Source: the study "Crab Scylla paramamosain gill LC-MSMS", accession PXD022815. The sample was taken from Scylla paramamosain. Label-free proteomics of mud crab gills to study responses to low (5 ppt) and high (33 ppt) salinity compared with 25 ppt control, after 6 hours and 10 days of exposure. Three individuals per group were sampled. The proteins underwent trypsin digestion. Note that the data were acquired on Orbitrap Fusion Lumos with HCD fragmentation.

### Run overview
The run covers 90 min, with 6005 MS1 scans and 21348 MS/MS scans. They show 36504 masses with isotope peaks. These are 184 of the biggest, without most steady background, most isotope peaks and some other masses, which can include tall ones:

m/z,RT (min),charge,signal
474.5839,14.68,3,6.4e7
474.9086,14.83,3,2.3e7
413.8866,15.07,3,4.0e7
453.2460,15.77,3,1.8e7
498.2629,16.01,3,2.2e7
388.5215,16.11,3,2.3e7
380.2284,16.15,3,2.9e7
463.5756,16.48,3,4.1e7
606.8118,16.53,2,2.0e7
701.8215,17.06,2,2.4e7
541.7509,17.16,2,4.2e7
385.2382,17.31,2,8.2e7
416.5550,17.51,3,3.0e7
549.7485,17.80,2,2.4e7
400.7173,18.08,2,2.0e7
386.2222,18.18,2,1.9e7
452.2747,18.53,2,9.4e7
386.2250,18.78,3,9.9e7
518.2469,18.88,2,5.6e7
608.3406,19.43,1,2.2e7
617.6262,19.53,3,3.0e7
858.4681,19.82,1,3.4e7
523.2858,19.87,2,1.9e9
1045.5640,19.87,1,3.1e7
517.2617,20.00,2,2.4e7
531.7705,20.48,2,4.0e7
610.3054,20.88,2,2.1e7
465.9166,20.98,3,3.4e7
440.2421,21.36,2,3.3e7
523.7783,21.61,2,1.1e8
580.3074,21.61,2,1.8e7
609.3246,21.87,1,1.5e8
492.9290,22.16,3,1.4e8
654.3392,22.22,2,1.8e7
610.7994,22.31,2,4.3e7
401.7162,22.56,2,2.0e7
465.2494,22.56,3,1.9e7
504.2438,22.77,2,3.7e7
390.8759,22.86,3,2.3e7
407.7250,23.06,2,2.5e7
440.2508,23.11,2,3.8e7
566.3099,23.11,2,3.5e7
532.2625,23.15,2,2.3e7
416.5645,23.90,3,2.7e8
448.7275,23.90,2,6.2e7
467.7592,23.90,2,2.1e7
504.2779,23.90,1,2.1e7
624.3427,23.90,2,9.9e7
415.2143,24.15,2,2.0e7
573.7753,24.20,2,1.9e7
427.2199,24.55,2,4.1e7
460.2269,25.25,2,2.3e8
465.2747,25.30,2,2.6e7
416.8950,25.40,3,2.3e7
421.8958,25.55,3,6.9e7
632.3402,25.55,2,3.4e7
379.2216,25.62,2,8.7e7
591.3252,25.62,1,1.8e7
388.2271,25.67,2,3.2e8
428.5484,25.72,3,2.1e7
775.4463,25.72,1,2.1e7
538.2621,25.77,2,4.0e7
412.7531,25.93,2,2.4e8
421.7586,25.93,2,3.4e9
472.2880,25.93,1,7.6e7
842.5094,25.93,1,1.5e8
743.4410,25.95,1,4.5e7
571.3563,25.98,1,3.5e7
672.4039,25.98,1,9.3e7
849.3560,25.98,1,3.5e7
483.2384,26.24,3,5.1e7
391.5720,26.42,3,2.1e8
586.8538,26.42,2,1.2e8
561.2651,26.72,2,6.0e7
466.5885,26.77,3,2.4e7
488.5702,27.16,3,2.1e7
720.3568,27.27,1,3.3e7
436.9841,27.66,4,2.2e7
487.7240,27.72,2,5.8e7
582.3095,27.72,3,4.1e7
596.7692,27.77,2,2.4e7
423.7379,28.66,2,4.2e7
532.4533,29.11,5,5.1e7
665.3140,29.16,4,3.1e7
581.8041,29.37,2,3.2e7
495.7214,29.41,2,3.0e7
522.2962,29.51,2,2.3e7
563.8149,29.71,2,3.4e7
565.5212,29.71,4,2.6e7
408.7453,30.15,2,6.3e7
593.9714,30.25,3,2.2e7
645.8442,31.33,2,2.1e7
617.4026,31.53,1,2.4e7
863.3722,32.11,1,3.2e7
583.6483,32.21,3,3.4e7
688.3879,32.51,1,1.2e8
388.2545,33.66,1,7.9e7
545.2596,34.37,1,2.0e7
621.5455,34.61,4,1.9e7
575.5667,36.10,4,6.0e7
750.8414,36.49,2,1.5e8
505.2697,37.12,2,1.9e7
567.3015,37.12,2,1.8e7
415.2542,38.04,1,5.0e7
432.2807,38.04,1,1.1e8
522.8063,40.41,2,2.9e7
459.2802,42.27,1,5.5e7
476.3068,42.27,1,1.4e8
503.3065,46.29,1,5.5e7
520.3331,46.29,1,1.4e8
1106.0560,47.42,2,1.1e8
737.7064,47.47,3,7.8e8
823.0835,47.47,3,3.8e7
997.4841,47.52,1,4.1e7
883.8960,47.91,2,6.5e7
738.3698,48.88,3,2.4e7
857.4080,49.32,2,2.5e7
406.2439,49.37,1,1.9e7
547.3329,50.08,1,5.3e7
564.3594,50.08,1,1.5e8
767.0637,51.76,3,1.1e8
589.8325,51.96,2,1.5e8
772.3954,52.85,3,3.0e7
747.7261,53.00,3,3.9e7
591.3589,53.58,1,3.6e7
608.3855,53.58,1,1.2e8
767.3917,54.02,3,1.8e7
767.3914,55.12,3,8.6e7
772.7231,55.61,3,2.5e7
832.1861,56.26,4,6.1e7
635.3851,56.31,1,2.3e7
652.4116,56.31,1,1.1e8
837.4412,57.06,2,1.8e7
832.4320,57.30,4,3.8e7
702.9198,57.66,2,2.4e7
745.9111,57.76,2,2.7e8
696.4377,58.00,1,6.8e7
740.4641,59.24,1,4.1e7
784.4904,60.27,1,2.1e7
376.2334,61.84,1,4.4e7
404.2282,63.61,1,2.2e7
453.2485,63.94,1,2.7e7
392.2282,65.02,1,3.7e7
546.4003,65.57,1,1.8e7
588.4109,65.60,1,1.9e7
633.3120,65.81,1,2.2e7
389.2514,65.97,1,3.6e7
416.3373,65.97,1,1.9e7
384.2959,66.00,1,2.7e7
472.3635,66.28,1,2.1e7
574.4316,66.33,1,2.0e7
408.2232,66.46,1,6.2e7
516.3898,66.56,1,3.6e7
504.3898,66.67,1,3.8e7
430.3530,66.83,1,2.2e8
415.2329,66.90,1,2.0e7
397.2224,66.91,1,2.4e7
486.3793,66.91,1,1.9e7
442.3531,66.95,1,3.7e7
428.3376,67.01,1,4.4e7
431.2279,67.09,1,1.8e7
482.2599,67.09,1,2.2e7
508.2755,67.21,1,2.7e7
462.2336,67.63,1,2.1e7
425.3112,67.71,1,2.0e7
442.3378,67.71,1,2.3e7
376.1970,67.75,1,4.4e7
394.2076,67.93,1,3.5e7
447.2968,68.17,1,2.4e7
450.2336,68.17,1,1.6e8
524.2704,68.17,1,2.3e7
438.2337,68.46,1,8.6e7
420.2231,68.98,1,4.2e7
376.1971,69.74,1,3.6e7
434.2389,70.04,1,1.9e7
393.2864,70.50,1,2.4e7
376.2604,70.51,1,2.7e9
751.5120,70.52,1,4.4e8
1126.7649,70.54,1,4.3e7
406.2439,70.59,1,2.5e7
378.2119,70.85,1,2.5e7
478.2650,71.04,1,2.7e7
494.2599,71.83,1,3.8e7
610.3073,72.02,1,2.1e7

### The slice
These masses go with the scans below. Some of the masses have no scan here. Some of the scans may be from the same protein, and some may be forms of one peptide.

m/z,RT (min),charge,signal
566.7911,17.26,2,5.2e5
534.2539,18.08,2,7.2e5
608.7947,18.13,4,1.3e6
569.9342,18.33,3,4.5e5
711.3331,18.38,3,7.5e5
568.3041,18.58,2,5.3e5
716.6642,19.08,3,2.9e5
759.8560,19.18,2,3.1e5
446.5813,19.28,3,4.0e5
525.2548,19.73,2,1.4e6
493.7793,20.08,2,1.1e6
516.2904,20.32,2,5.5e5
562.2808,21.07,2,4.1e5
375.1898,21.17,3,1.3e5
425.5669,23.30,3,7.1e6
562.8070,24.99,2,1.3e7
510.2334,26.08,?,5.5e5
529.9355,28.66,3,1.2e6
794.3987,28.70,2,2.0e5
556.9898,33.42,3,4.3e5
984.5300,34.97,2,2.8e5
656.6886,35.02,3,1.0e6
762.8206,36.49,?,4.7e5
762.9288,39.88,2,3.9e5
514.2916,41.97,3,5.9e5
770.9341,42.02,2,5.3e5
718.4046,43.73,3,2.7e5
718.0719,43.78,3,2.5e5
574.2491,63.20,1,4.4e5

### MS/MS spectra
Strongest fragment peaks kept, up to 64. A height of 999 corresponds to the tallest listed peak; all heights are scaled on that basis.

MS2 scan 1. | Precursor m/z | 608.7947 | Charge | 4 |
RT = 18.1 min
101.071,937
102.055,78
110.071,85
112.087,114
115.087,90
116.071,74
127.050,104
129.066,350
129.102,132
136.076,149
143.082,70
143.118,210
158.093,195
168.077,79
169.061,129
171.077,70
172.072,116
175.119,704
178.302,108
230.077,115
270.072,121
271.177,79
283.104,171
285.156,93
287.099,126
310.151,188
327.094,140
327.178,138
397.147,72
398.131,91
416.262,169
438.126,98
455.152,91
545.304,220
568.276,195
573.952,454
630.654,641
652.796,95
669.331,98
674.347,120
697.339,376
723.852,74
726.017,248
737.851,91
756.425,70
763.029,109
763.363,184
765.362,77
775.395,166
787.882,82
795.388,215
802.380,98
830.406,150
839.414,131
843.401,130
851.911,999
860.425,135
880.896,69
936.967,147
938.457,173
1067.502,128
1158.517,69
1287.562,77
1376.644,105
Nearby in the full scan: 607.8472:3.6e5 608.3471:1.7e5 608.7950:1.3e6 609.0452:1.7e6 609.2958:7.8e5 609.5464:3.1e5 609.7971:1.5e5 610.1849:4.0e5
What it could be:
* GAQGNDGLP(+15.99)GRP(+15.99)GREYTEEQLR | likely
Fragment assignments: 101.071 a_2 | 102.055 imm(E) | 112.087 imm(R-17) | 129.066 b_2 | 136.076 imm(Y) | 143.082 internal-P(+15.99)G-28 | 158.093 y_1-17 | 171.077 internal-P(+15.99)G | 172.072 internal-GN | 175.119 y_1 | 230.077 internal-ND | 271.177 y_2-17 | 287.099 internal-GND | 327.178 internal-P(+15.99)GR | 416.262 y_3 | 545.304 y_4 | 573.952 y_14^3+ | 630.654 y_16^3+ | 674.347 y_5 | 697.339 y_11^2+ | 726.017 y_19^3+ | 775.395 y_6 | 795.388 y_13-17^2+ | 851.911 y_14-17^2+ | 860.425 y_14^2+ | 936.967 y_16-17^2+ | 938.457 y_7 | 1067.502 y_8 | 1376.644 y_11-17

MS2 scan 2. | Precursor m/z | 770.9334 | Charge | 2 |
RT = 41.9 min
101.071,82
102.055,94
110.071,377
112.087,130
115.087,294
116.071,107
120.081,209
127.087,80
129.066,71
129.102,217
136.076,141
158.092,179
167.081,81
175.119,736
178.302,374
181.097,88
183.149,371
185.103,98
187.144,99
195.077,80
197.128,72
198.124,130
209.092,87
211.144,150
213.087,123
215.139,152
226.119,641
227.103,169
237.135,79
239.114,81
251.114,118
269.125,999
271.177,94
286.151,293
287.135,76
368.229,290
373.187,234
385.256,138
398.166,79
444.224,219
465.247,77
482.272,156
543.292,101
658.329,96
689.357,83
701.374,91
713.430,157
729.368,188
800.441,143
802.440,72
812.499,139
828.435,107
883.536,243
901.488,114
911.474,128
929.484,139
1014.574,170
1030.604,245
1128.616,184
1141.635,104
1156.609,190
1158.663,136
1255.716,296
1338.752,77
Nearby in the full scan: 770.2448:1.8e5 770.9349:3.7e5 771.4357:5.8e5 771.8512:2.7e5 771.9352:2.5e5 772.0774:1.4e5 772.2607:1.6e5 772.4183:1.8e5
What it could be:
* ERPQFAVTLNPIR | near certain
Fragment assignments: 101.071 imm(Q) | 102.055 a_1 | 112.087 imm(R-17) | 120.081 imm(F) | 158.092 y_1-17 | 175.119 y_1 | 183.149 internal-PI-28 | 187.144 internal-TL-28 | 197.128 internal-TL-18 | 198.124 internal-PQ-28 | 211.144 internal-PI | 215.139 internal-TL | 226.119 internal-PQ | 269.125 b_2-17 | 271.177 y_2-17 | 286.151 b_2 | 368.229 y_3-17 | 373.187 internal-PQF | 385.256 y_3 | 444.224 internal-PQFA | 465.247 b_8^2+ | 482.272 y_4-17 | 543.292 internal-PQFAV | 658.329 b_5 | 701.374 a_6 | 713.430 y_6 | 729.368 b_6 | 800.441 a_7 | 812.499 y_7 | 828.435 b_7 | 883.536 y_8 | 901.488 a_8 | 911.474 b_8-18 | 929.484 b_8 | 1030.604 y_9 | 1128.616 a_10 | 1141.635 y_10-17 | 1156.609 b_10 | 1158.663 y_10 | 1255.716 y_11

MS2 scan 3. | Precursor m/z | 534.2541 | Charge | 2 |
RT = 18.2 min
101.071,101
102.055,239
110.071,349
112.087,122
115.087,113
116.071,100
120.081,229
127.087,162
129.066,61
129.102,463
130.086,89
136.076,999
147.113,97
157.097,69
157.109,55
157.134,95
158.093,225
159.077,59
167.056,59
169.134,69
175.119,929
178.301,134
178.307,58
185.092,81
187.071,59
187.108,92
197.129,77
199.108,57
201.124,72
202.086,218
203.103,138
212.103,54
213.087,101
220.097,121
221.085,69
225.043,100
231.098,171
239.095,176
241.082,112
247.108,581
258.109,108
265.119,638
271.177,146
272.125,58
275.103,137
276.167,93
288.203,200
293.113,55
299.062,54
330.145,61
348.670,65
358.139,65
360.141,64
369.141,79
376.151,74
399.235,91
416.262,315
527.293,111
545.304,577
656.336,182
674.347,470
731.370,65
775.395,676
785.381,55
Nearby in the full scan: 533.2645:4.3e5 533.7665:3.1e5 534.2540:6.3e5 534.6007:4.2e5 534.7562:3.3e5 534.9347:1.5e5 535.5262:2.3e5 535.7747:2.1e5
What it could be:
* EYTEEQLR | near certain
Fragment assignments: 101.071 imm(Q) | 102.055 a_1 | 112.087 imm(R-17) | 136.076 imm(Y) | 157.109 y_1-18 | 158.093 y_1-17 | 175.119 y_1 | 203.103 internal-TE-28 | 213.087 internal-TE-18 | 231.098 internal-TE | 258.109 internal-EQ | 265.119 a_2 | 271.177 y_2-17 | 275.103 b_2-18 | 288.203 y_2 | 293.113 b_2 | 360.141 internal-TEE | 376.151 b_3-18 | 399.235 y_3-17 | 416.262 y_3 | 527.293 y_4-18 | 545.304 y_4 | 656.336 y_5-18 | 674.347 y_5 | 775.395 y_6

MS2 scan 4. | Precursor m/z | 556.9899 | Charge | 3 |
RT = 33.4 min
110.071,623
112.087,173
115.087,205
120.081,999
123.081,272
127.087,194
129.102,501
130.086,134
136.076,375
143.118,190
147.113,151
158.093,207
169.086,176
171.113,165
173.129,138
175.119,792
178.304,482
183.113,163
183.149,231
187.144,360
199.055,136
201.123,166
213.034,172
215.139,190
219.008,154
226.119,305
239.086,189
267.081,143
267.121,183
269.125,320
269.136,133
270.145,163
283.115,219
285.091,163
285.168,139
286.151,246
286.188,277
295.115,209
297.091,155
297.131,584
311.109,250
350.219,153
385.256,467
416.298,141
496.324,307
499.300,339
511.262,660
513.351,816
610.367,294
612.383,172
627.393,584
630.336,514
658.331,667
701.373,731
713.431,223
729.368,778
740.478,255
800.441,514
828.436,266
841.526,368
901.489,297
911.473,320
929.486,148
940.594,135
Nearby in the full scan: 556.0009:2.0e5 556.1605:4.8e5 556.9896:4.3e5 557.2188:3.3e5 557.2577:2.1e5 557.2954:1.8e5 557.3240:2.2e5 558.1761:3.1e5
Relative to scan 2, this peptide measures about 128.10 Da heavier. The peaks in common include scan 2's b_2, b_5, b_6, b_7 and b_8. Moved by the same mass: that scan's y_3 to 513.351 (y_4 here), y_6 to 841.526 (y_7 here), y_7 to 940.594 (y_8 here).
What it could be:
* ERPQFAVTLNPIRK | near certain
Fragment assignments: 112.087 imm(R-17) | 120.081 imm(F) | 129.102 y_1-18 | 130.086 y_1-17 | 147.113 y_1 | 269.125 b_2-17 | 286.151 b_2 | 286.188 y_2-17 | 416.298 y_3 | 496.324 y_4-17 | 511.262 b_4 | 513.351 y_4 | 610.367 y_5-17 | 627.393 y_5 | 630.336 a_5 | 658.331 b_5 | 701.373 a_6 | 729.368 b_6 | 740.478 y_6 | 800.441 a_7 | 828.436 b_7 | 841.526 y_7 | 901.489 a_8 | 911.473 b_8-18 | 929.486 b_8 | 940.594 y_8

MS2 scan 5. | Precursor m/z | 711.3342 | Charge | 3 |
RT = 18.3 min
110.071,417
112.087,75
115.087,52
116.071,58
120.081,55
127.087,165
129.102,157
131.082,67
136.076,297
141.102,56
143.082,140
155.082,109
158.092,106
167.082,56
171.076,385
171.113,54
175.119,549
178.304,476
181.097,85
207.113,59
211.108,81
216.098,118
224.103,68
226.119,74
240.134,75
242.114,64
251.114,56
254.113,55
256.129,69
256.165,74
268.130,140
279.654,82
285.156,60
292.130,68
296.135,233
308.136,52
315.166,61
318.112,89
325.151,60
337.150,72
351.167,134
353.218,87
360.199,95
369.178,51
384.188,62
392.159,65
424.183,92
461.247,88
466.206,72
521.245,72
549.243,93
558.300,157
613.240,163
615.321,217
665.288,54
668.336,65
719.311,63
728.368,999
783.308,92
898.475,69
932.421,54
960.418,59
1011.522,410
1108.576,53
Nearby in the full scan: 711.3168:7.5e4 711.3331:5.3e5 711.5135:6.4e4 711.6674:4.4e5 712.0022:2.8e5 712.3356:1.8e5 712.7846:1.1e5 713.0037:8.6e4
What it could be:
* TGHP(+15.99)GM(+15.99)P(+15.99)GPSGPP(+15.99)GLP(+15.99)GPTGQR | likely
Fragment assignments: 110.071 imm(H) | 112.087 imm(R-17) | 127.087 internal-GP-28 | 131.082 a_2 | 143.082 internal-P(+15.99)G-28 | 155.082 internal-GP | 158.092 y_1-17 | 171.076 internal-P(+15.99)G | 171.113 internal-GL | 175.119 y_1 | 211.108 internal-PP(+15.99) | 224.103 internal-GPS-18 | 242.114 internal-GPS | 251.114 internal-HP(+15.99) | 256.129 internal-GPT | 268.130 internal-P(+15.99)GP | 279.654 y_5^2+ | 296.135 b_3 | 308.136 internal-GHP(+15.99) | 318.112 internal-P(+15.99)GM(+15.99) | 325.151 internal-GPP(+15.99)G | 360.199 y_3 | 369.178 internal-P(+15.99)GPT | 384.188 internal-PTGQ | 392.159 b_8^2+ | 461.247 y_4 | 466.206 b_5 | 549.243 b_6-64 | 558.300 y_5 | 613.240 b_6 | 615.321 y_6 | 719.311 b_8-64 | 728.368 y_7 | 783.308 b_8 | 898.475 y_9 | 960.418 b_11-64 | 1011.522 y_10 | 1108.576 y_11

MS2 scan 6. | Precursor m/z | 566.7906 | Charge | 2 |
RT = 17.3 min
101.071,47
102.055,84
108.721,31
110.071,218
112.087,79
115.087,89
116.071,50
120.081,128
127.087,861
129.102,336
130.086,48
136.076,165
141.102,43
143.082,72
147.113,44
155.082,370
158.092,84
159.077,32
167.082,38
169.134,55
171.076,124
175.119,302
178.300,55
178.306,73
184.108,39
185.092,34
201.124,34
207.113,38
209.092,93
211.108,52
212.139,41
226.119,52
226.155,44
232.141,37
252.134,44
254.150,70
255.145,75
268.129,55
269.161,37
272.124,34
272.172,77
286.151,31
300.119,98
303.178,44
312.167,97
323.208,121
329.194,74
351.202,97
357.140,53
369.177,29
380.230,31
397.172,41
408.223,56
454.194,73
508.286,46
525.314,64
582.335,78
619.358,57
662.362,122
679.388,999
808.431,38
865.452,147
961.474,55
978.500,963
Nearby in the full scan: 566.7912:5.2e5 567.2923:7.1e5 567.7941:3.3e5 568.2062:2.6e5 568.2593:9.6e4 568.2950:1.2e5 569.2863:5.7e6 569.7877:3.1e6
What it could be:
* GPP(+15.99)GEPGPVGPR | very likely
Fragment assignments: 102.055 imm(E) | 112.087 imm(R-17) | 127.087 a_2 | 143.082 internal-P(+15.99)G-28 | 155.082 b_2 | 158.092 y_1-17 | 171.076 internal-P(+15.99)G | 175.119 y_1 | 211.108 internal-PP(+15.99) | 252.134 internal-PGP | 254.150 internal-GPV | 255.145 y_2-17 | 268.129 b_3 | 272.172 y_2 | 300.119 internal-P(+15.99)GE | 312.167 y_3-17 | 329.194 y_3 | 351.202 internal-PGPV | 397.172 internal-PP(+15.99)GE | 408.223 internal-PGPVG | 454.194 b_5 | 508.286 y_5-17 | 525.314 y_5 | 582.335 y_6 | 662.362 y_7-17 | 679.388 y_7 | 808.431 y_8 | 865.452 y_9 | 961.474 y_10-17 | 978.500 y_10

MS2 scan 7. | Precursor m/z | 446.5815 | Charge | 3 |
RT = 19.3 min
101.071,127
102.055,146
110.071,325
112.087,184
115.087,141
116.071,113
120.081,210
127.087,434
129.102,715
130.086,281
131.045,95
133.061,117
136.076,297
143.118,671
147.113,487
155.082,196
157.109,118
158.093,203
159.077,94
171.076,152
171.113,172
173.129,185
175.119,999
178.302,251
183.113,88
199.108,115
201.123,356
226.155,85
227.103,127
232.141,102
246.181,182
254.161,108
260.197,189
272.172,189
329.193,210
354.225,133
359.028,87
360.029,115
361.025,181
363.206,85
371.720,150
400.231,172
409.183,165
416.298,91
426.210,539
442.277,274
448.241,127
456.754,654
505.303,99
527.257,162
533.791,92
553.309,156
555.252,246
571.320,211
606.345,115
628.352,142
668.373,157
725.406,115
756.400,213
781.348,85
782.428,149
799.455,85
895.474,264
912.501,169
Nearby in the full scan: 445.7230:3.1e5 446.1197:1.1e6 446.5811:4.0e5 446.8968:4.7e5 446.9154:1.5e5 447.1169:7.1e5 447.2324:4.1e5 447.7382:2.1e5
What it could be:
* GLTGPP(+15.99)GPSGLRGR | very likely
Fragment assignments: 112.087 imm(R-17) | 143.118 a_2 | 157.109 y_1-18 | 158.093 y_1-17 | 171.113 b_2 | 175.119 y_1 | 232.141 y_2 | 363.206 y_7-17^2+ | 371.720 y_7^2+ | 400.231 y_8^2+ | 448.241 y_9-17^2+ | 456.754 y_9^2+ | 533.791 y_11^2+ | 628.352 y_6-17 | 725.406 y_7-17 | 782.428 y_8-17 | 799.455 y_8 | 895.474 y_9-17 | 912.501 y_9

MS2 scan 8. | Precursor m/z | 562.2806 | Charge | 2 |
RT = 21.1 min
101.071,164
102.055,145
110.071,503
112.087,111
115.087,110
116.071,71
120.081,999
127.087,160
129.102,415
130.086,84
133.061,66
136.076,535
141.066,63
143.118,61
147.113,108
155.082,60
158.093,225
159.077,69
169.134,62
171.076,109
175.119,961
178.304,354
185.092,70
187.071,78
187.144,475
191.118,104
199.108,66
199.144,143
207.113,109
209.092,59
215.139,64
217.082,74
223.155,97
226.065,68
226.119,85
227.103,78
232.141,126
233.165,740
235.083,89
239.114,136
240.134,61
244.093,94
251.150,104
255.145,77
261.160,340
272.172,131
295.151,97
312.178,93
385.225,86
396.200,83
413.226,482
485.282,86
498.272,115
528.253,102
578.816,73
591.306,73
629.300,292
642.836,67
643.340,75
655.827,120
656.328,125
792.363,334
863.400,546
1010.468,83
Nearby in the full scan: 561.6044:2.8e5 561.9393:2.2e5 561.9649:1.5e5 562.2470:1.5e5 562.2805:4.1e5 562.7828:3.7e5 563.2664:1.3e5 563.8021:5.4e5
What it could be:
* LFAYTDTHR | near certain
Fragment assignments: 110.071 imm(H) | 112.087 imm(R-17) | 120.081 imm(F) | 136.076 imm(Y) | 158.093 y_1-17 | 175.119 y_1 | 217.082 internal-TD | 233.165 a_2 | 239.114 internal-TH | 261.160 b_2 | 295.151 y_2-17 | 312.178 y_2 | 396.200 y_3-17 | 413.226 y_3 | 528.253 y_4 | 629.300 y_5 | 792.363 y_6 | 863.400 y_7 | 1010.468 y_8

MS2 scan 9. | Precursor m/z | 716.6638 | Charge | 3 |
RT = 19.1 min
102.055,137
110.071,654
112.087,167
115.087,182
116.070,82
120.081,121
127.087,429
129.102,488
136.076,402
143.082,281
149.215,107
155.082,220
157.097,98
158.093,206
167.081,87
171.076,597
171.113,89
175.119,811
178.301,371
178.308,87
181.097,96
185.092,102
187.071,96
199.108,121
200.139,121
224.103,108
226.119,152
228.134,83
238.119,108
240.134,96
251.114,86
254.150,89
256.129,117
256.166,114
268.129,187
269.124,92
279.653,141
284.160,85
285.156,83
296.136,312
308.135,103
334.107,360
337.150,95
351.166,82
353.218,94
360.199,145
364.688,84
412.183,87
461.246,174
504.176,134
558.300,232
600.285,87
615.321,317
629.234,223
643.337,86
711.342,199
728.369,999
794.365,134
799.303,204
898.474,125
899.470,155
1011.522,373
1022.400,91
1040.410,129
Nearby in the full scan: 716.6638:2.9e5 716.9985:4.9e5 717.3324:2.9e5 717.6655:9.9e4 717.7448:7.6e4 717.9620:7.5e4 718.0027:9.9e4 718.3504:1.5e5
What it could be:
* TGH(+15.99)P(+15.99)GM(+15.99)P(+15.99)GPSGPP(+15.99)GLP(+15.99)GPTGQR | long shot
* TGHP(+15.99)GM(+15.99)P(+15.99)GP(+15.99)SGPP(+15.99)GLP(+15.99)GPTGQR | long shot
The peaks do not settle the modification site.
Fragment assignments for the leading candidate: 110.071 imm(H) | 112.087 imm(R-17) | 127.087 internal-GP-28 | 143.082 internal-P(+15.99)G-28 | 155.082 internal-GP | 157.097 internal-PS-28 | 158.093 y_1-17 | 167.081 internal-PS-18 | 171.076 internal-P(+15.99)G | 171.113 internal-GL | 175.119 y_1 | 181.097 internal-PT-18 | 185.092 internal-PS | 199.108 internal-PT | 238.119 internal-GPT-18 | 256.129 internal-GPT | 268.129 internal-P(+15.99)GP | 279.653 y_5^2+ | 284.160 internal-P(+15.99)GL | 360.199 y_3 | 364.688 y_7^2+ | 412.183 internal-P(+15.99)GPSG | 461.246 y_4 | 558.300 y_5 | 615.321 y_6 | 629.234 b_6 | 711.342 y_7-17 | 728.369 y_7 | 799.303 b_8 | 898.474 y_9 | 1011.522 y_10 | 1022.400 b_11-18 | 1040.410 b_11

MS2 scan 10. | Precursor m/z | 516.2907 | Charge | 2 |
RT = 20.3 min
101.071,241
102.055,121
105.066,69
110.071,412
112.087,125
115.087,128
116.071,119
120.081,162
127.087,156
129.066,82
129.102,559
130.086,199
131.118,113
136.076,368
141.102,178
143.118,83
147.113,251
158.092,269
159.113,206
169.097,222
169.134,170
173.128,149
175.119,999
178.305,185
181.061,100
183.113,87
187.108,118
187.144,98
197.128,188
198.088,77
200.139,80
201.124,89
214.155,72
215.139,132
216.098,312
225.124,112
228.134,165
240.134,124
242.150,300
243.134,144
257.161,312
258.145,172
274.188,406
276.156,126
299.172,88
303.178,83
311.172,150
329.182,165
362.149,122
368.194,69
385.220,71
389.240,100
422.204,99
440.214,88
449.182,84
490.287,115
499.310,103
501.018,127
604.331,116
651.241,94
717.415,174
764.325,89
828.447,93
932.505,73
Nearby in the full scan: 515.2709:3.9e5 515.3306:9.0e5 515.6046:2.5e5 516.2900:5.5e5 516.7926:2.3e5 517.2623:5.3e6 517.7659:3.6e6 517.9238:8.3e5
What it could be:
* VSQLNTLEK | near certain
Fragment assignments: 101.071 imm(Q) | 102.055 imm(E) | 129.102 y_1-18 | 130.086 y_1-17 | 147.113 y_1 | 159.113 a_2 | 169.097 b_2-18 | 187.108 b_2 | 258.145 y_2-18 | 276.156 y_2 | 389.240 y_3 | 490.287 y_4 | 604.331 y_5 | 717.415 y_6 | 828.447 y_7-17 | 932.505 y_8

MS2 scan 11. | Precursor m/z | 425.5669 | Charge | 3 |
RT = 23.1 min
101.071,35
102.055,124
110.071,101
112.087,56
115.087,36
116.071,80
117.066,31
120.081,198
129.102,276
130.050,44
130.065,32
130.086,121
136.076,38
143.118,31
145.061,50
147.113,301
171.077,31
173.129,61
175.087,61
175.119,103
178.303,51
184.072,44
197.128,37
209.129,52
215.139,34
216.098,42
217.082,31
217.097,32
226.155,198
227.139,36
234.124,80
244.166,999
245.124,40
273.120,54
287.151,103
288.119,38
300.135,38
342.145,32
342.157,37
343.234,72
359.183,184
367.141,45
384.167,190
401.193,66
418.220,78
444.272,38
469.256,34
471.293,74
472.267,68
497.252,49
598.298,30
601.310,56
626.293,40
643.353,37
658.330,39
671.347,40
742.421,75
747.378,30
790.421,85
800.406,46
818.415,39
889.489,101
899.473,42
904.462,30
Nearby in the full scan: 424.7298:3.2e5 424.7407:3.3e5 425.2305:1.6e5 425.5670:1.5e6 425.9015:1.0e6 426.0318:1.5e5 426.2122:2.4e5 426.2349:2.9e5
What it could be: no confident match

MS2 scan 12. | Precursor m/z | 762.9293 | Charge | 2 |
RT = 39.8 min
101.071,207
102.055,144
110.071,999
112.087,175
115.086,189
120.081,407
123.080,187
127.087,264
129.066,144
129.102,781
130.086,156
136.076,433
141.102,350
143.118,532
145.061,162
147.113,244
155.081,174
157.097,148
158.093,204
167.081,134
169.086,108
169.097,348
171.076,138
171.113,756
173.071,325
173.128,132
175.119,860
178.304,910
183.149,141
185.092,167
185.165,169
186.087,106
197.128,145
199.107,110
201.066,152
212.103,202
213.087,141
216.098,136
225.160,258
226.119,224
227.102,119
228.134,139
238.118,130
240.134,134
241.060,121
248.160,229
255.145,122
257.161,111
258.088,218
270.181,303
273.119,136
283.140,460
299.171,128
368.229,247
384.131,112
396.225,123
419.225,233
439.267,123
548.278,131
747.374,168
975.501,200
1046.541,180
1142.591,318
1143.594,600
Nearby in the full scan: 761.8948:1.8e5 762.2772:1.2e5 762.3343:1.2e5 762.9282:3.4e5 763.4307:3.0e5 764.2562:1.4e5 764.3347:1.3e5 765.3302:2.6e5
What it could be:
* GLVIPAGGIAQSGQTR | very likely
Fragment assignments: 101.071 imm(Q) | 112.087 imm(R-17) | 143.118 a_2 | 158.093 y_1-17 | 171.113 b_2 | 175.119 y_1 | 186.087 internal-AGG | 226.119 internal-PAG | 228.134 internal-GGI | 270.181 b_3 | 273.119 internal-QSG | 283.140 internal-PAGG | 299.171 internal-AGGI | 396.225 internal-PAGGI | 548.278 y_5 | 747.374 y_7 | 1142.591 y_12

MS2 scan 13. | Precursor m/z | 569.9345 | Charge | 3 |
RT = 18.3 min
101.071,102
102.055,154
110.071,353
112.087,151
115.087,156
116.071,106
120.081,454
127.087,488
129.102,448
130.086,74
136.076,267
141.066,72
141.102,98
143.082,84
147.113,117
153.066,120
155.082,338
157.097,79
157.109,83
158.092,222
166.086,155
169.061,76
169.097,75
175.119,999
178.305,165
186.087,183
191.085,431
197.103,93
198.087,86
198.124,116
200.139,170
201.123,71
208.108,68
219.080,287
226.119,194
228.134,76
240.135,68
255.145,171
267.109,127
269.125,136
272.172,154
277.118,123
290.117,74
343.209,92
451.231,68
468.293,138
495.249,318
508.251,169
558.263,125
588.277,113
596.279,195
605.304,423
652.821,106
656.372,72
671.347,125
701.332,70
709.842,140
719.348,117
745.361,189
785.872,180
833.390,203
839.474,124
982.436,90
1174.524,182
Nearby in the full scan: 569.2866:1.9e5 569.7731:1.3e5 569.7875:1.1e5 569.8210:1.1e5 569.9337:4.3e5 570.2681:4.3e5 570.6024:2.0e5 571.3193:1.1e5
What it could be:
* M(+15.99)AANLSDRNNPGFER | near certain
Fragment assignments: 102.055 imm(E) | 112.087 imm(R-17) | 115.087 internal-AA-28 | 120.081 imm(F) | 143.082 internal-AA | 155.082 b_2-64 | 157.109 y_1-18 | 158.092 y_1-17 | 175.119 y_1 | 186.087 internal-AN | 191.085 a_2 | 200.139 internal-NL-28 | 201.123 internal-LS | 219.080 b_2 | 226.119 y_3^2+ | 228.134 internal-NL | 269.125 internal-NPG | 277.118 internal-FE | 290.117 b_3 | 451.231 y_3 | 495.249 y_8^2+ | 508.251 y_4 | 588.277 y_5-17 | 596.279 y_10^2+ | 605.304 y_5 | 652.821 y_11^2+ | 701.332 y_6-18 | 709.842 y_12^2+ | 719.348 y_6 | 745.361 y_13^2+ | 833.390 y_7 | 1174.524 y_10-17

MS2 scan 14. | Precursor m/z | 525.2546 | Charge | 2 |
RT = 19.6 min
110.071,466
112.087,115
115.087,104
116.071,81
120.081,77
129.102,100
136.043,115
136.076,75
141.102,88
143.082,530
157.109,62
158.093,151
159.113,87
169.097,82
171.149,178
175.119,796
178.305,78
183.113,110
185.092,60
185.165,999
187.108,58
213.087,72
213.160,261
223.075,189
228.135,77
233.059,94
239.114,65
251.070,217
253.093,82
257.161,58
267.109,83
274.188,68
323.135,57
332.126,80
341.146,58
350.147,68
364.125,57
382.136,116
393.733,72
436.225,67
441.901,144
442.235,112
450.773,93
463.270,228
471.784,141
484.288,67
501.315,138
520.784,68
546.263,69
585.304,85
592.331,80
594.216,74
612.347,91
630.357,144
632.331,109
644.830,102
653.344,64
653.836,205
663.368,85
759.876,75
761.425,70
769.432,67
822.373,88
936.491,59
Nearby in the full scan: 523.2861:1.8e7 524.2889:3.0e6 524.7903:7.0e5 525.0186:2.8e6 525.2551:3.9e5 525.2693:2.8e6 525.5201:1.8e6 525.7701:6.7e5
What it could be:
* LNFEQNER | likely
Fragment assignments: 112.087 imm(R-17) | 120.081 imm(F) | 157.109 y_1-18 | 158.093 y_1-17 | 175.119 y_1 | 228.135 b_2 | 546.263 y_4 | 822.373 y_6

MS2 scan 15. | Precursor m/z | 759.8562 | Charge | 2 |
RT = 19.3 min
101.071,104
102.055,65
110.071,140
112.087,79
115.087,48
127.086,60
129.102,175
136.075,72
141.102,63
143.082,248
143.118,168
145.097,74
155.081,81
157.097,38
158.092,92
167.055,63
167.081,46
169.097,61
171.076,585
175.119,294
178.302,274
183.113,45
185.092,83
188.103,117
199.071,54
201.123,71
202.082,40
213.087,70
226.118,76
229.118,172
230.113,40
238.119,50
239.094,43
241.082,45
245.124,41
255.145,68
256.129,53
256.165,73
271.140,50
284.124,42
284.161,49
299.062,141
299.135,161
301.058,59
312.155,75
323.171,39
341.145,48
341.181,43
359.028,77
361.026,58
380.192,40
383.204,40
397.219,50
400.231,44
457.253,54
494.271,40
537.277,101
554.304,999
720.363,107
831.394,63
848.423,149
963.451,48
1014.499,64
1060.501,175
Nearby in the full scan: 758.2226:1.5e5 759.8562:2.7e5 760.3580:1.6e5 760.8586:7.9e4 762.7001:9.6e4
What it could be:
* LDTEPDQGSNSISR | very likely
Fragment assignments: 101.071 imm(Q) | 102.055 imm(E) | 112.087 imm(R-17) | 158.092 y_1-17 | 175.119 y_1 | 201.123 a_2 | 229.118 b_2 | 245.124 y_2-17 | 312.155 b_3-18 | 720.363 y_7 | 831.394 y_8-17 | 848.423 y_8 | 963.451 y_9 | 1060.501 y_10

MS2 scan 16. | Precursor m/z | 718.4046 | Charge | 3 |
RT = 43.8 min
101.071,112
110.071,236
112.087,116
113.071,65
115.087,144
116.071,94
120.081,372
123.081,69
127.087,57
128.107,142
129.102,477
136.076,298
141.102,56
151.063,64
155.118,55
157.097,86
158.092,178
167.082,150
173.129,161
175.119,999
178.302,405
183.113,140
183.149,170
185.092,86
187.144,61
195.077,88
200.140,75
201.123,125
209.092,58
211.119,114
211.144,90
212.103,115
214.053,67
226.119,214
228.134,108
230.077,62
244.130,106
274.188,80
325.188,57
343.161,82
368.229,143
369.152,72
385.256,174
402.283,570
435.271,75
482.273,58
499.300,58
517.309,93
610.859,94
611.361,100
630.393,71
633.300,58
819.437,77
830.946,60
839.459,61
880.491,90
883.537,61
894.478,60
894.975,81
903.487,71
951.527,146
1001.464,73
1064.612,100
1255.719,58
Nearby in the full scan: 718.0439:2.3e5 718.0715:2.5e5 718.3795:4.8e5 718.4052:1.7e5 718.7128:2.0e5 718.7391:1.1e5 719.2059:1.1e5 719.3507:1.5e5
What it could be:
* INDLRERPQFAVTLNPIR selected as M+1 | very likely
Fragment assignments: 101.071 imm(Q) | 112.087 imm(R-17) | 120.081 imm(F) | 158.092 y_1-17 | 175.119 y_1 | 200.140 a_2 | 228.134 b_2 | 325.188 internal-LNP | 343.161 b_3 | 368.229 y_3-17 | 385.256 y_3 | 482.273 y_4-17 | 499.300 y_4 | 883.537 y_8 | 1255.719 y_11

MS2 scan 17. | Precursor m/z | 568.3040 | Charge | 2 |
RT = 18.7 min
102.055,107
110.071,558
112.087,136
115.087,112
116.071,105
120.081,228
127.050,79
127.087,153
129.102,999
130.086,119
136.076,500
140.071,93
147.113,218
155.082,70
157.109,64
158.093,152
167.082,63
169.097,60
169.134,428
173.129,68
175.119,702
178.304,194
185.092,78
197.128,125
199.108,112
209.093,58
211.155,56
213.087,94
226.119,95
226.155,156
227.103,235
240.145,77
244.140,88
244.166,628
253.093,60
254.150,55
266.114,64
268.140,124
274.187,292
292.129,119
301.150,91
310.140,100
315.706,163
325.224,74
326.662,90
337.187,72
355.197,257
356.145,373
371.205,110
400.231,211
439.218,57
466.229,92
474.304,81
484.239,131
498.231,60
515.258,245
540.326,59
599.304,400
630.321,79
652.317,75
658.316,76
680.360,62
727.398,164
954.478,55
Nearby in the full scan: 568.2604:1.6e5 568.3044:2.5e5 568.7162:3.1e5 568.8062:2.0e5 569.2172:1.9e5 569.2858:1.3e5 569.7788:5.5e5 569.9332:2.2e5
What it could be:
* (-17.03)-QTPVKPEEPK | near certain
Fragment assignments: 102.055 imm(E) | 129.102 y_1-18 | 130.086 y_1-17 | 147.113 y_1 | 185.092 a_2 | 213.087 b_2 | 226.155 y_2-18 | 244.166 y_2 | 292.129 b_3-18 | 310.140 b_3 | 325.224 internal-PVK | 355.197 y_3-18 | 356.145 internal-PEE | 484.239 y_4-18 | 599.304 y_5 | 680.360 internal-PVKPEE | 727.398 y_6

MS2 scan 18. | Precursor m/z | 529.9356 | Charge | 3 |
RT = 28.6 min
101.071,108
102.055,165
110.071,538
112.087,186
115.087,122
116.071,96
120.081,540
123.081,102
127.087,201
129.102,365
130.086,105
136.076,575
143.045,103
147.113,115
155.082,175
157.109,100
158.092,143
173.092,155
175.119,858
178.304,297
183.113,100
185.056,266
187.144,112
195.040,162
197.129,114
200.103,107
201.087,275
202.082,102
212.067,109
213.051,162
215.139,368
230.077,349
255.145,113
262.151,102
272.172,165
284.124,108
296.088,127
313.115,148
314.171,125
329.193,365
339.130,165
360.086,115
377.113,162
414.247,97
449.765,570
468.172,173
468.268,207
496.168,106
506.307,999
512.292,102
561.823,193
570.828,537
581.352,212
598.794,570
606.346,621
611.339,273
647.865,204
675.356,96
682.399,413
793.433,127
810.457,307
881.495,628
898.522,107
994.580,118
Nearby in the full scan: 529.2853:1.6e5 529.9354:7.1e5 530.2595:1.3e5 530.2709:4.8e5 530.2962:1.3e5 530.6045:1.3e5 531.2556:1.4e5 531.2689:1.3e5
What it could be:
* DNM(+15.99)AEIAQTLRGPR | near certain
Fragment assignments: 101.071 imm(Q) | 102.055 imm(E) | 112.087 imm(R-17) | 127.087 internal-GP-28 | 155.082 internal-GP | 157.109 y_1-18 | 158.092 y_1-17 | 173.092 internal-AE-28 | 175.119 y_1 | 187.144 internal-TL-28 | 197.129 internal-TL-18 | 200.103 internal-AQ | 201.087 internal-AE | 202.082 a_2 | 212.067 b_2-18 | 213.051 b_2-17 | 215.139 internal-TL | 230.077 b_2 | 255.145 y_2-17 | 272.172 y_2 | 313.115 b_3-64 | 314.171 internal-AEI | 329.193 y_3 | 360.086 b_3-17 | 377.113 b_3 | 414.247 y_7^2+ | 449.765 y_8^2+ | 468.268 y_4-17 | 506.307 y_9^2+ | 561.823 y_10-18^2+ | 570.828 y_10^2+ | 581.352 y_5-17 | 606.346 y_11^2+ | 682.399 y_6-17 | 810.457 y_7-17 | 881.495 y_8-17 | 898.522 y_8 | 994.580 y_9-17

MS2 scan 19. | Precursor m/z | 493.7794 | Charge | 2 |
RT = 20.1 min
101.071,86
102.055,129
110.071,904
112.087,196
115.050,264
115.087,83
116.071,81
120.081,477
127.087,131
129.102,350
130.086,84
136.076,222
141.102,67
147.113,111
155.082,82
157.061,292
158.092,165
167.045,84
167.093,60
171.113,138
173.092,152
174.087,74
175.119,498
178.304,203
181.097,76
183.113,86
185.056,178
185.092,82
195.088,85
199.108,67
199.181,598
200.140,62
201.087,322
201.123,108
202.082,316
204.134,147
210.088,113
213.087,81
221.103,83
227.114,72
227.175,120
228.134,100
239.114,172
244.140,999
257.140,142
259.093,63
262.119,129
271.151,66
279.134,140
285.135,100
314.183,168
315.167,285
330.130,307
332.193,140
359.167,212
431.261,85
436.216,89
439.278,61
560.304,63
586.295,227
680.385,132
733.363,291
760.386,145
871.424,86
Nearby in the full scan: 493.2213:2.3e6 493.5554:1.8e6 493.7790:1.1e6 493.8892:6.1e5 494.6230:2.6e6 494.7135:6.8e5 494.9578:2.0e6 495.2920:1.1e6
What it could be:
* LIAEEVQGK | near certain
Fragment assignments: 101.071 imm(Q) | 102.055 imm(E) | 129.102 y_1-18 | 130.086 y_1-17 | 147.113 y_1 | 199.181 a_2 | 204.134 y_2 | 227.175 b_2 | 314.183 y_3-18 | 315.167 y_3-17 | 332.193 y_3 | 431.261 y_4 | 560.304 y_5 | 760.386 y_7

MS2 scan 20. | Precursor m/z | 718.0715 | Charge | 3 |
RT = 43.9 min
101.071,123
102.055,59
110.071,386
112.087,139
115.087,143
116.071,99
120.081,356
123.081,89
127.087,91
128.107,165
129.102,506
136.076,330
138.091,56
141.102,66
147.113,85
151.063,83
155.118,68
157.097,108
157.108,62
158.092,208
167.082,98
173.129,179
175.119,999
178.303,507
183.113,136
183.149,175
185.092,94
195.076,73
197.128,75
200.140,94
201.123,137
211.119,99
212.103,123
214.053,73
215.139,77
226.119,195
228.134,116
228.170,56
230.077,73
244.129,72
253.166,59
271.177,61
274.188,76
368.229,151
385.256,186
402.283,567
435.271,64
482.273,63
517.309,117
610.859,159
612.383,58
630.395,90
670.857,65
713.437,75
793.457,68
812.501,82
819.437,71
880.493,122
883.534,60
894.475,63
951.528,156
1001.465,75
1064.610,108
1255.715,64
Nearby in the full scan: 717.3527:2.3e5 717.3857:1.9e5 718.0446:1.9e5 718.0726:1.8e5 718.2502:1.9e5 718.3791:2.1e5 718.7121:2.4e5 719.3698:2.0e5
Relative to scan 2, this peptide measures about 611.34 Da heavier. Shared peaks include that scan's y_1, y_3, y_6, y_7, y_8 and y_11.
What it could be:
* INDLRERPQFAVTLNPIR | very likely
Fragment assignments: 101.071 imm(Q) | 102.055 imm(E) | 112.087 imm(R-17) | 120.081 imm(F) | 157.108 y_1-18 | 158.092 y_1-17 | 175.119 y_1 | 200.140 a_2 | 228.134 b_2 | 271.177 y_2-17 | 368.229 y_3-17 | 385.256 y_3 | 482.273 y_4-17 | 612.383 y_5 | 670.857 b_11^2+ | 713.437 y_6 | 812.501 y_7 | 883.534 y_8 | 1255.715 y_11

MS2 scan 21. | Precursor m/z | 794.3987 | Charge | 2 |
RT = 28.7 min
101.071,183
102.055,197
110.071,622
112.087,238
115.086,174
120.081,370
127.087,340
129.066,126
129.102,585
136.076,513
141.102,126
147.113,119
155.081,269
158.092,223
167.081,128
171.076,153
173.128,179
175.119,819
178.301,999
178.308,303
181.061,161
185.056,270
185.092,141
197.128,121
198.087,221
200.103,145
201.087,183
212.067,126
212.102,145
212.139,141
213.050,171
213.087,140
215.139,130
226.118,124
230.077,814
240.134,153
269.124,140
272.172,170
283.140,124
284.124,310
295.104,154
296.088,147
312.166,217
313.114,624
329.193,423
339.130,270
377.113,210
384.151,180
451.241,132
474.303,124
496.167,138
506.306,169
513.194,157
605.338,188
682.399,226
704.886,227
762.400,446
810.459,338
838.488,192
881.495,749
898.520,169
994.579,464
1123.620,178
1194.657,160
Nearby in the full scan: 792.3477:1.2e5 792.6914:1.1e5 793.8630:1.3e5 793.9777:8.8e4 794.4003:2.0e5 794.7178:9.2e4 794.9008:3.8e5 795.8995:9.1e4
Same neutral mass as scan 18, in a different charge state and at about the same time. Recurring here: scan 18's b_2, b_3, y_1, y_2, y_3, y_8 and y_9^2+.
What it could be:
* DNM(+15.99)AEIAQTLRGPR | near certain
Fragment assignments: 101.071 imm(Q) | 102.055 imm(E) | 112.087 imm(R-17) | 158.092 y_1-17 | 175.119 y_1 | 212.067 b_2-18 | 213.050 b_2-17 | 230.077 b_2 | 272.172 y_2 | 312.166 y_3-17 | 313.114 b_3-64 | 329.193 y_3 | 377.113 b_3 | 384.151 b_4-64 | 506.306 y_9^2+ | 513.194 b_5-64 | 682.399 y_6-17 | 762.400 precursor-64^2+ | 810.459 y_7-17 | 881.495 y_8-17 | 898.520 y_8 | 994.579 y_9-17 | 1123.620 y_10-17 | 1194.657 y_11-17

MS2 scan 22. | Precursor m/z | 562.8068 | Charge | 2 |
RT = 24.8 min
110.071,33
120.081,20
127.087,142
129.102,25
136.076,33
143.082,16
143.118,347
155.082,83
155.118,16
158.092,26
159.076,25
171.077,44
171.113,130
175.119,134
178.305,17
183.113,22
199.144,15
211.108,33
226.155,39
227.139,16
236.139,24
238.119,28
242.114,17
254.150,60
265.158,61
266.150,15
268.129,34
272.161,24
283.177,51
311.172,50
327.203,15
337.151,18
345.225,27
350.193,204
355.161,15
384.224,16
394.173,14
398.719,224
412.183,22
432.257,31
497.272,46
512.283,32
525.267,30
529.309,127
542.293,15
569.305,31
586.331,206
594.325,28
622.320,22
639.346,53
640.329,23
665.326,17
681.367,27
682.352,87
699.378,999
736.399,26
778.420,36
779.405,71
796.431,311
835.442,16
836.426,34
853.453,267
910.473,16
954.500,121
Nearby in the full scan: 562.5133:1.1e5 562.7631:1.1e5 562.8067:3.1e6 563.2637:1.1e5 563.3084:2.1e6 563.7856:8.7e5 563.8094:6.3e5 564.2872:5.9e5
Relative to scan 7, the neutral mass is about 213.12 Da lighter. Shared peaks include that scan's b_2 and y_1. Shifted by that mass, divided by the ion's charge: that scan's y_8 to 586.331 (y_6 here), y_9 to 699.378 (y_7 here), y_9^2+ to 350.193 (y_7^2+ here).
What it could be:
* GLTGPP(+15.99)GPSGLR | very likely
Fragment assignments: 127.087 internal-GP-28 | 143.082 internal-P(+15.99)G-28 | 143.118 a_2 | 155.082 internal-GP | 158.092 y_1-17 | 159.076 internal-TG | 171.077 internal-P(+15.99)G | 171.113 b_2 | 175.119 y_1 | 183.113 internal-PP(+15.99)-28 | 211.108 internal-PP(+15.99) | 242.114 internal-GPS | 254.150 b_3-18 | 268.129 internal-GPP(+15.99) | 272.161 b_3 | 311.172 b_4-18 | 345.225 y_3 | 350.193 y_7^2+ | 355.161 internal-P(+15.99)GPS | 398.719 y_8^2+ | 412.183 internal-P(+15.99)GPSG | 432.257 y_4 | 512.283 y_5-17 | 525.267 internal-P(+15.99)GPSGL | 529.309 y_5 | 569.305 y_6-17 | 586.331 y_6 | 681.367 y_7-18 | 682.352 y_7-17 | 699.378 y_7 | 778.420 y_8-18 | 779.405 y_8-17 | 796.431 y_8 | 835.442 y_9-18 | 836.426 y_9-17 | 853.453 y_9 | 954.500 y_10

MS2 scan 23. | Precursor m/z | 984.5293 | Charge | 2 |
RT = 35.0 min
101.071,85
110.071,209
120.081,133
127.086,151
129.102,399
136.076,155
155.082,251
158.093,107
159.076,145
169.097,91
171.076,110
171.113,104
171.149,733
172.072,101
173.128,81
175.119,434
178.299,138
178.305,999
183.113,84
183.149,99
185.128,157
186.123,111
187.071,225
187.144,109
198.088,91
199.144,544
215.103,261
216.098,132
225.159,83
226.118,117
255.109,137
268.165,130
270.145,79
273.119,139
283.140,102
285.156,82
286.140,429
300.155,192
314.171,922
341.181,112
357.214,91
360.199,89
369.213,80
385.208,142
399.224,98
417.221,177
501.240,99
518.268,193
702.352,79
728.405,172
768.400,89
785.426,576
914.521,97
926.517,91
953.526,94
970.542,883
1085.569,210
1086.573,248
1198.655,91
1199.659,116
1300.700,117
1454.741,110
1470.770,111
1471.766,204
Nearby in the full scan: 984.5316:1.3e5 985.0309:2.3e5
What it could be:
* VVDALGNTIDGKGPITGGQR | near certain
Fragment assignments: 101.071 imm(Q) | 127.086 internal-GP-28 | 155.082 internal-GP | 158.093 y_1-17 | 159.076 internal-TG | 171.113 internal-LG | 171.149 a_2 | 172.072 internal-GN | 175.119 y_1 | 185.128 internal-AL | 186.123 internal-GK | 187.071 internal-DA | 198.088 internal-NT-18 | 199.144 b_2 | 215.103 internal-VD | 216.098 internal-NT | 255.109 internal-GNT-18 | 268.165 internal-GPI | 273.119 internal-GNT | 285.156 internal-LGN | 286.140 internal-VDA | 300.155 internal-DAL | 314.171 b_3 | 357.214 a_4 | 360.199 y_3 | 369.213 internal-GPIT | 385.208 b_4 | 399.224 internal-VDAL | 417.221 y_4 | 501.240 y_5-17 | 518.268 y_5 | 728.405 y_7 | 768.400 y_8-17 | 785.426 y_8 | 970.542 y_10 | 1085.569 y_11 | 1086.573 y_11 13C | 1198.655 y_12 | 1199.659 y_12 13C | 1470.770 y_15

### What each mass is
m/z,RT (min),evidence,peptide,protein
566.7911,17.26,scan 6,GPP(+15.99)GEPGPVGPR,Thrombospondin-like N-terminal domain-containing protein (A0AAW0UYQ6)
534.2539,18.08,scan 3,EYTEEQLR,Thrombospondin-like N-terminal domain-containing protein (A0AAW0UYQ6)
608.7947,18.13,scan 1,GAQGNDGLP(+15.99)GRP(+15.99)GREYTEEQLR (uncertain),"Thrombospondin-like N-terminal domain-containing protein (A0AAW0UYQ6), if the peptide is right"
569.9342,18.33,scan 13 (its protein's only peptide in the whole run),M(+15.99)AANLSDRNNPGFER,Moesin/ezrin/radixin homolog 1 (A0AAW0SCA7) (rests on one peptide)
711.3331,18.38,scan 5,TGHP(+15.99)GM(+15.99)P(+15.99)GPSGPP(+15.99)GLP(+15.99)GPTGQR (uncertain),"Thrombospondin-like N-terminal domain-containing protein (A0AAW0UYQ6), if the peptide is right"
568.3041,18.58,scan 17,(-17.03)-QTPVKPEEPK,Uncharacterized protein (A0AAW0UY49)
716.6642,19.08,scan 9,TGH(+15.99)P(+15.99)GM(+15.99)P(+15.99)GPSGPP(+15.99)GLP(+15.99)GPTGQR (only a guess),"Thrombospondin-like N-terminal domain-containing protein (A0AAW0UYQ6), if the peptide is right"
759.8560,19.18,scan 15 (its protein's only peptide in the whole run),LDTEPDQGSNSISR,Striatin N-terminal domain-containing protein (A0AAW0U656) (rests on one peptide)
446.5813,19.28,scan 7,GLTGPP(+15.99)GPSGLRGR,Thrombospondin-like N-terminal domain-containing protein (A0AAW0UYQ6)
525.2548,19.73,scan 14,LNFEQNER (uncertain),"Uncharacterized protein (A0AAW0U1C5), if the peptide is right"
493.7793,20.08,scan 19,LIAEEVQGK,a variant or close relative of 40S ribosomal protein S3a (D2DT31)
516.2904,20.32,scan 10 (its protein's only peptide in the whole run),VSQLNTLEK,Tripeptidyl-peptidase 2 (A0AAW0T7B2) (rests on one peptide)
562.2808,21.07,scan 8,LFAYTDTHR,Catalase (D0EVW7)
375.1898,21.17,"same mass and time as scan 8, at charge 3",LFAYTDTHR,Catalase (D0EVW7)
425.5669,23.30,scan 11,unlabelled,-
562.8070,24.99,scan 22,GLTGPP(+15.99)GPSGLR,Thrombospondin-like N-terminal domain-containing protein (A0AAW0UYQ6)
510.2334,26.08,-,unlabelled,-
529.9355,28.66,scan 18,DNM(+15.99)AEIAQTLRGPR,Thrombospondin-like N-terminal domain-containing protein (A0AAW0UYQ6)
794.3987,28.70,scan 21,DNM(+15.99)AEIAQTLRGPR,Thrombospondin-like N-terminal domain-containing protein (A0AAW0UYQ6)
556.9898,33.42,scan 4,ERPQFAVTLNPIRK,Thrombospondin-like N-terminal domain-containing protein (A0AAW0UYQ6)
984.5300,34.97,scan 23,VVDALGNTIDGKGPITGGQR,ATP synthase subunit alpha (A0AAW0SJ94)
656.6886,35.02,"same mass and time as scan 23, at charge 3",VVDALGNTIDGKGPITGGQR,ATP synthase subunit alpha (A0AAW0SJ94)
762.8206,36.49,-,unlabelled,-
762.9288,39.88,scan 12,GLVIPAGGIAQSGQTR,Uncharacterized protein (A0AAW0U1C5)
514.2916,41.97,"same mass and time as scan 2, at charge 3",ERPQFAVTLNPIR,Thrombospondin-like N-terminal domain-containing protein (A0AAW0UYQ6)
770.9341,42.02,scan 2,ERPQFAVTLNPIR,Thrombospondin-like N-terminal domain-containing protein (A0AAW0UYQ6)
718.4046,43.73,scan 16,INDLRERPQFAVTLNPIR selected as M+1,Thrombospondin-like N-terminal domain-containing protein (A0AAW0UYQ6)
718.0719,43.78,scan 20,INDLRERPQFAVTLNPIR,Thrombospondin-like N-terminal domain-containing protein (A0AAW0UYQ6)
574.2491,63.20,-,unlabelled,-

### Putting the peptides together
- Scans 2, 3, 4, 6, 7, 16, 18, 20, 21 and 22: 8 peptides of Thrombospondin-like N-terminal domain-containing protein (O3P69_007548, A0AAW0UYQ6). These scans cover residues 138-156, 329-340, 697-710, 847-854 and 863-876 of its 1015 residues. Scans 1, 5 and 9 may belong here too.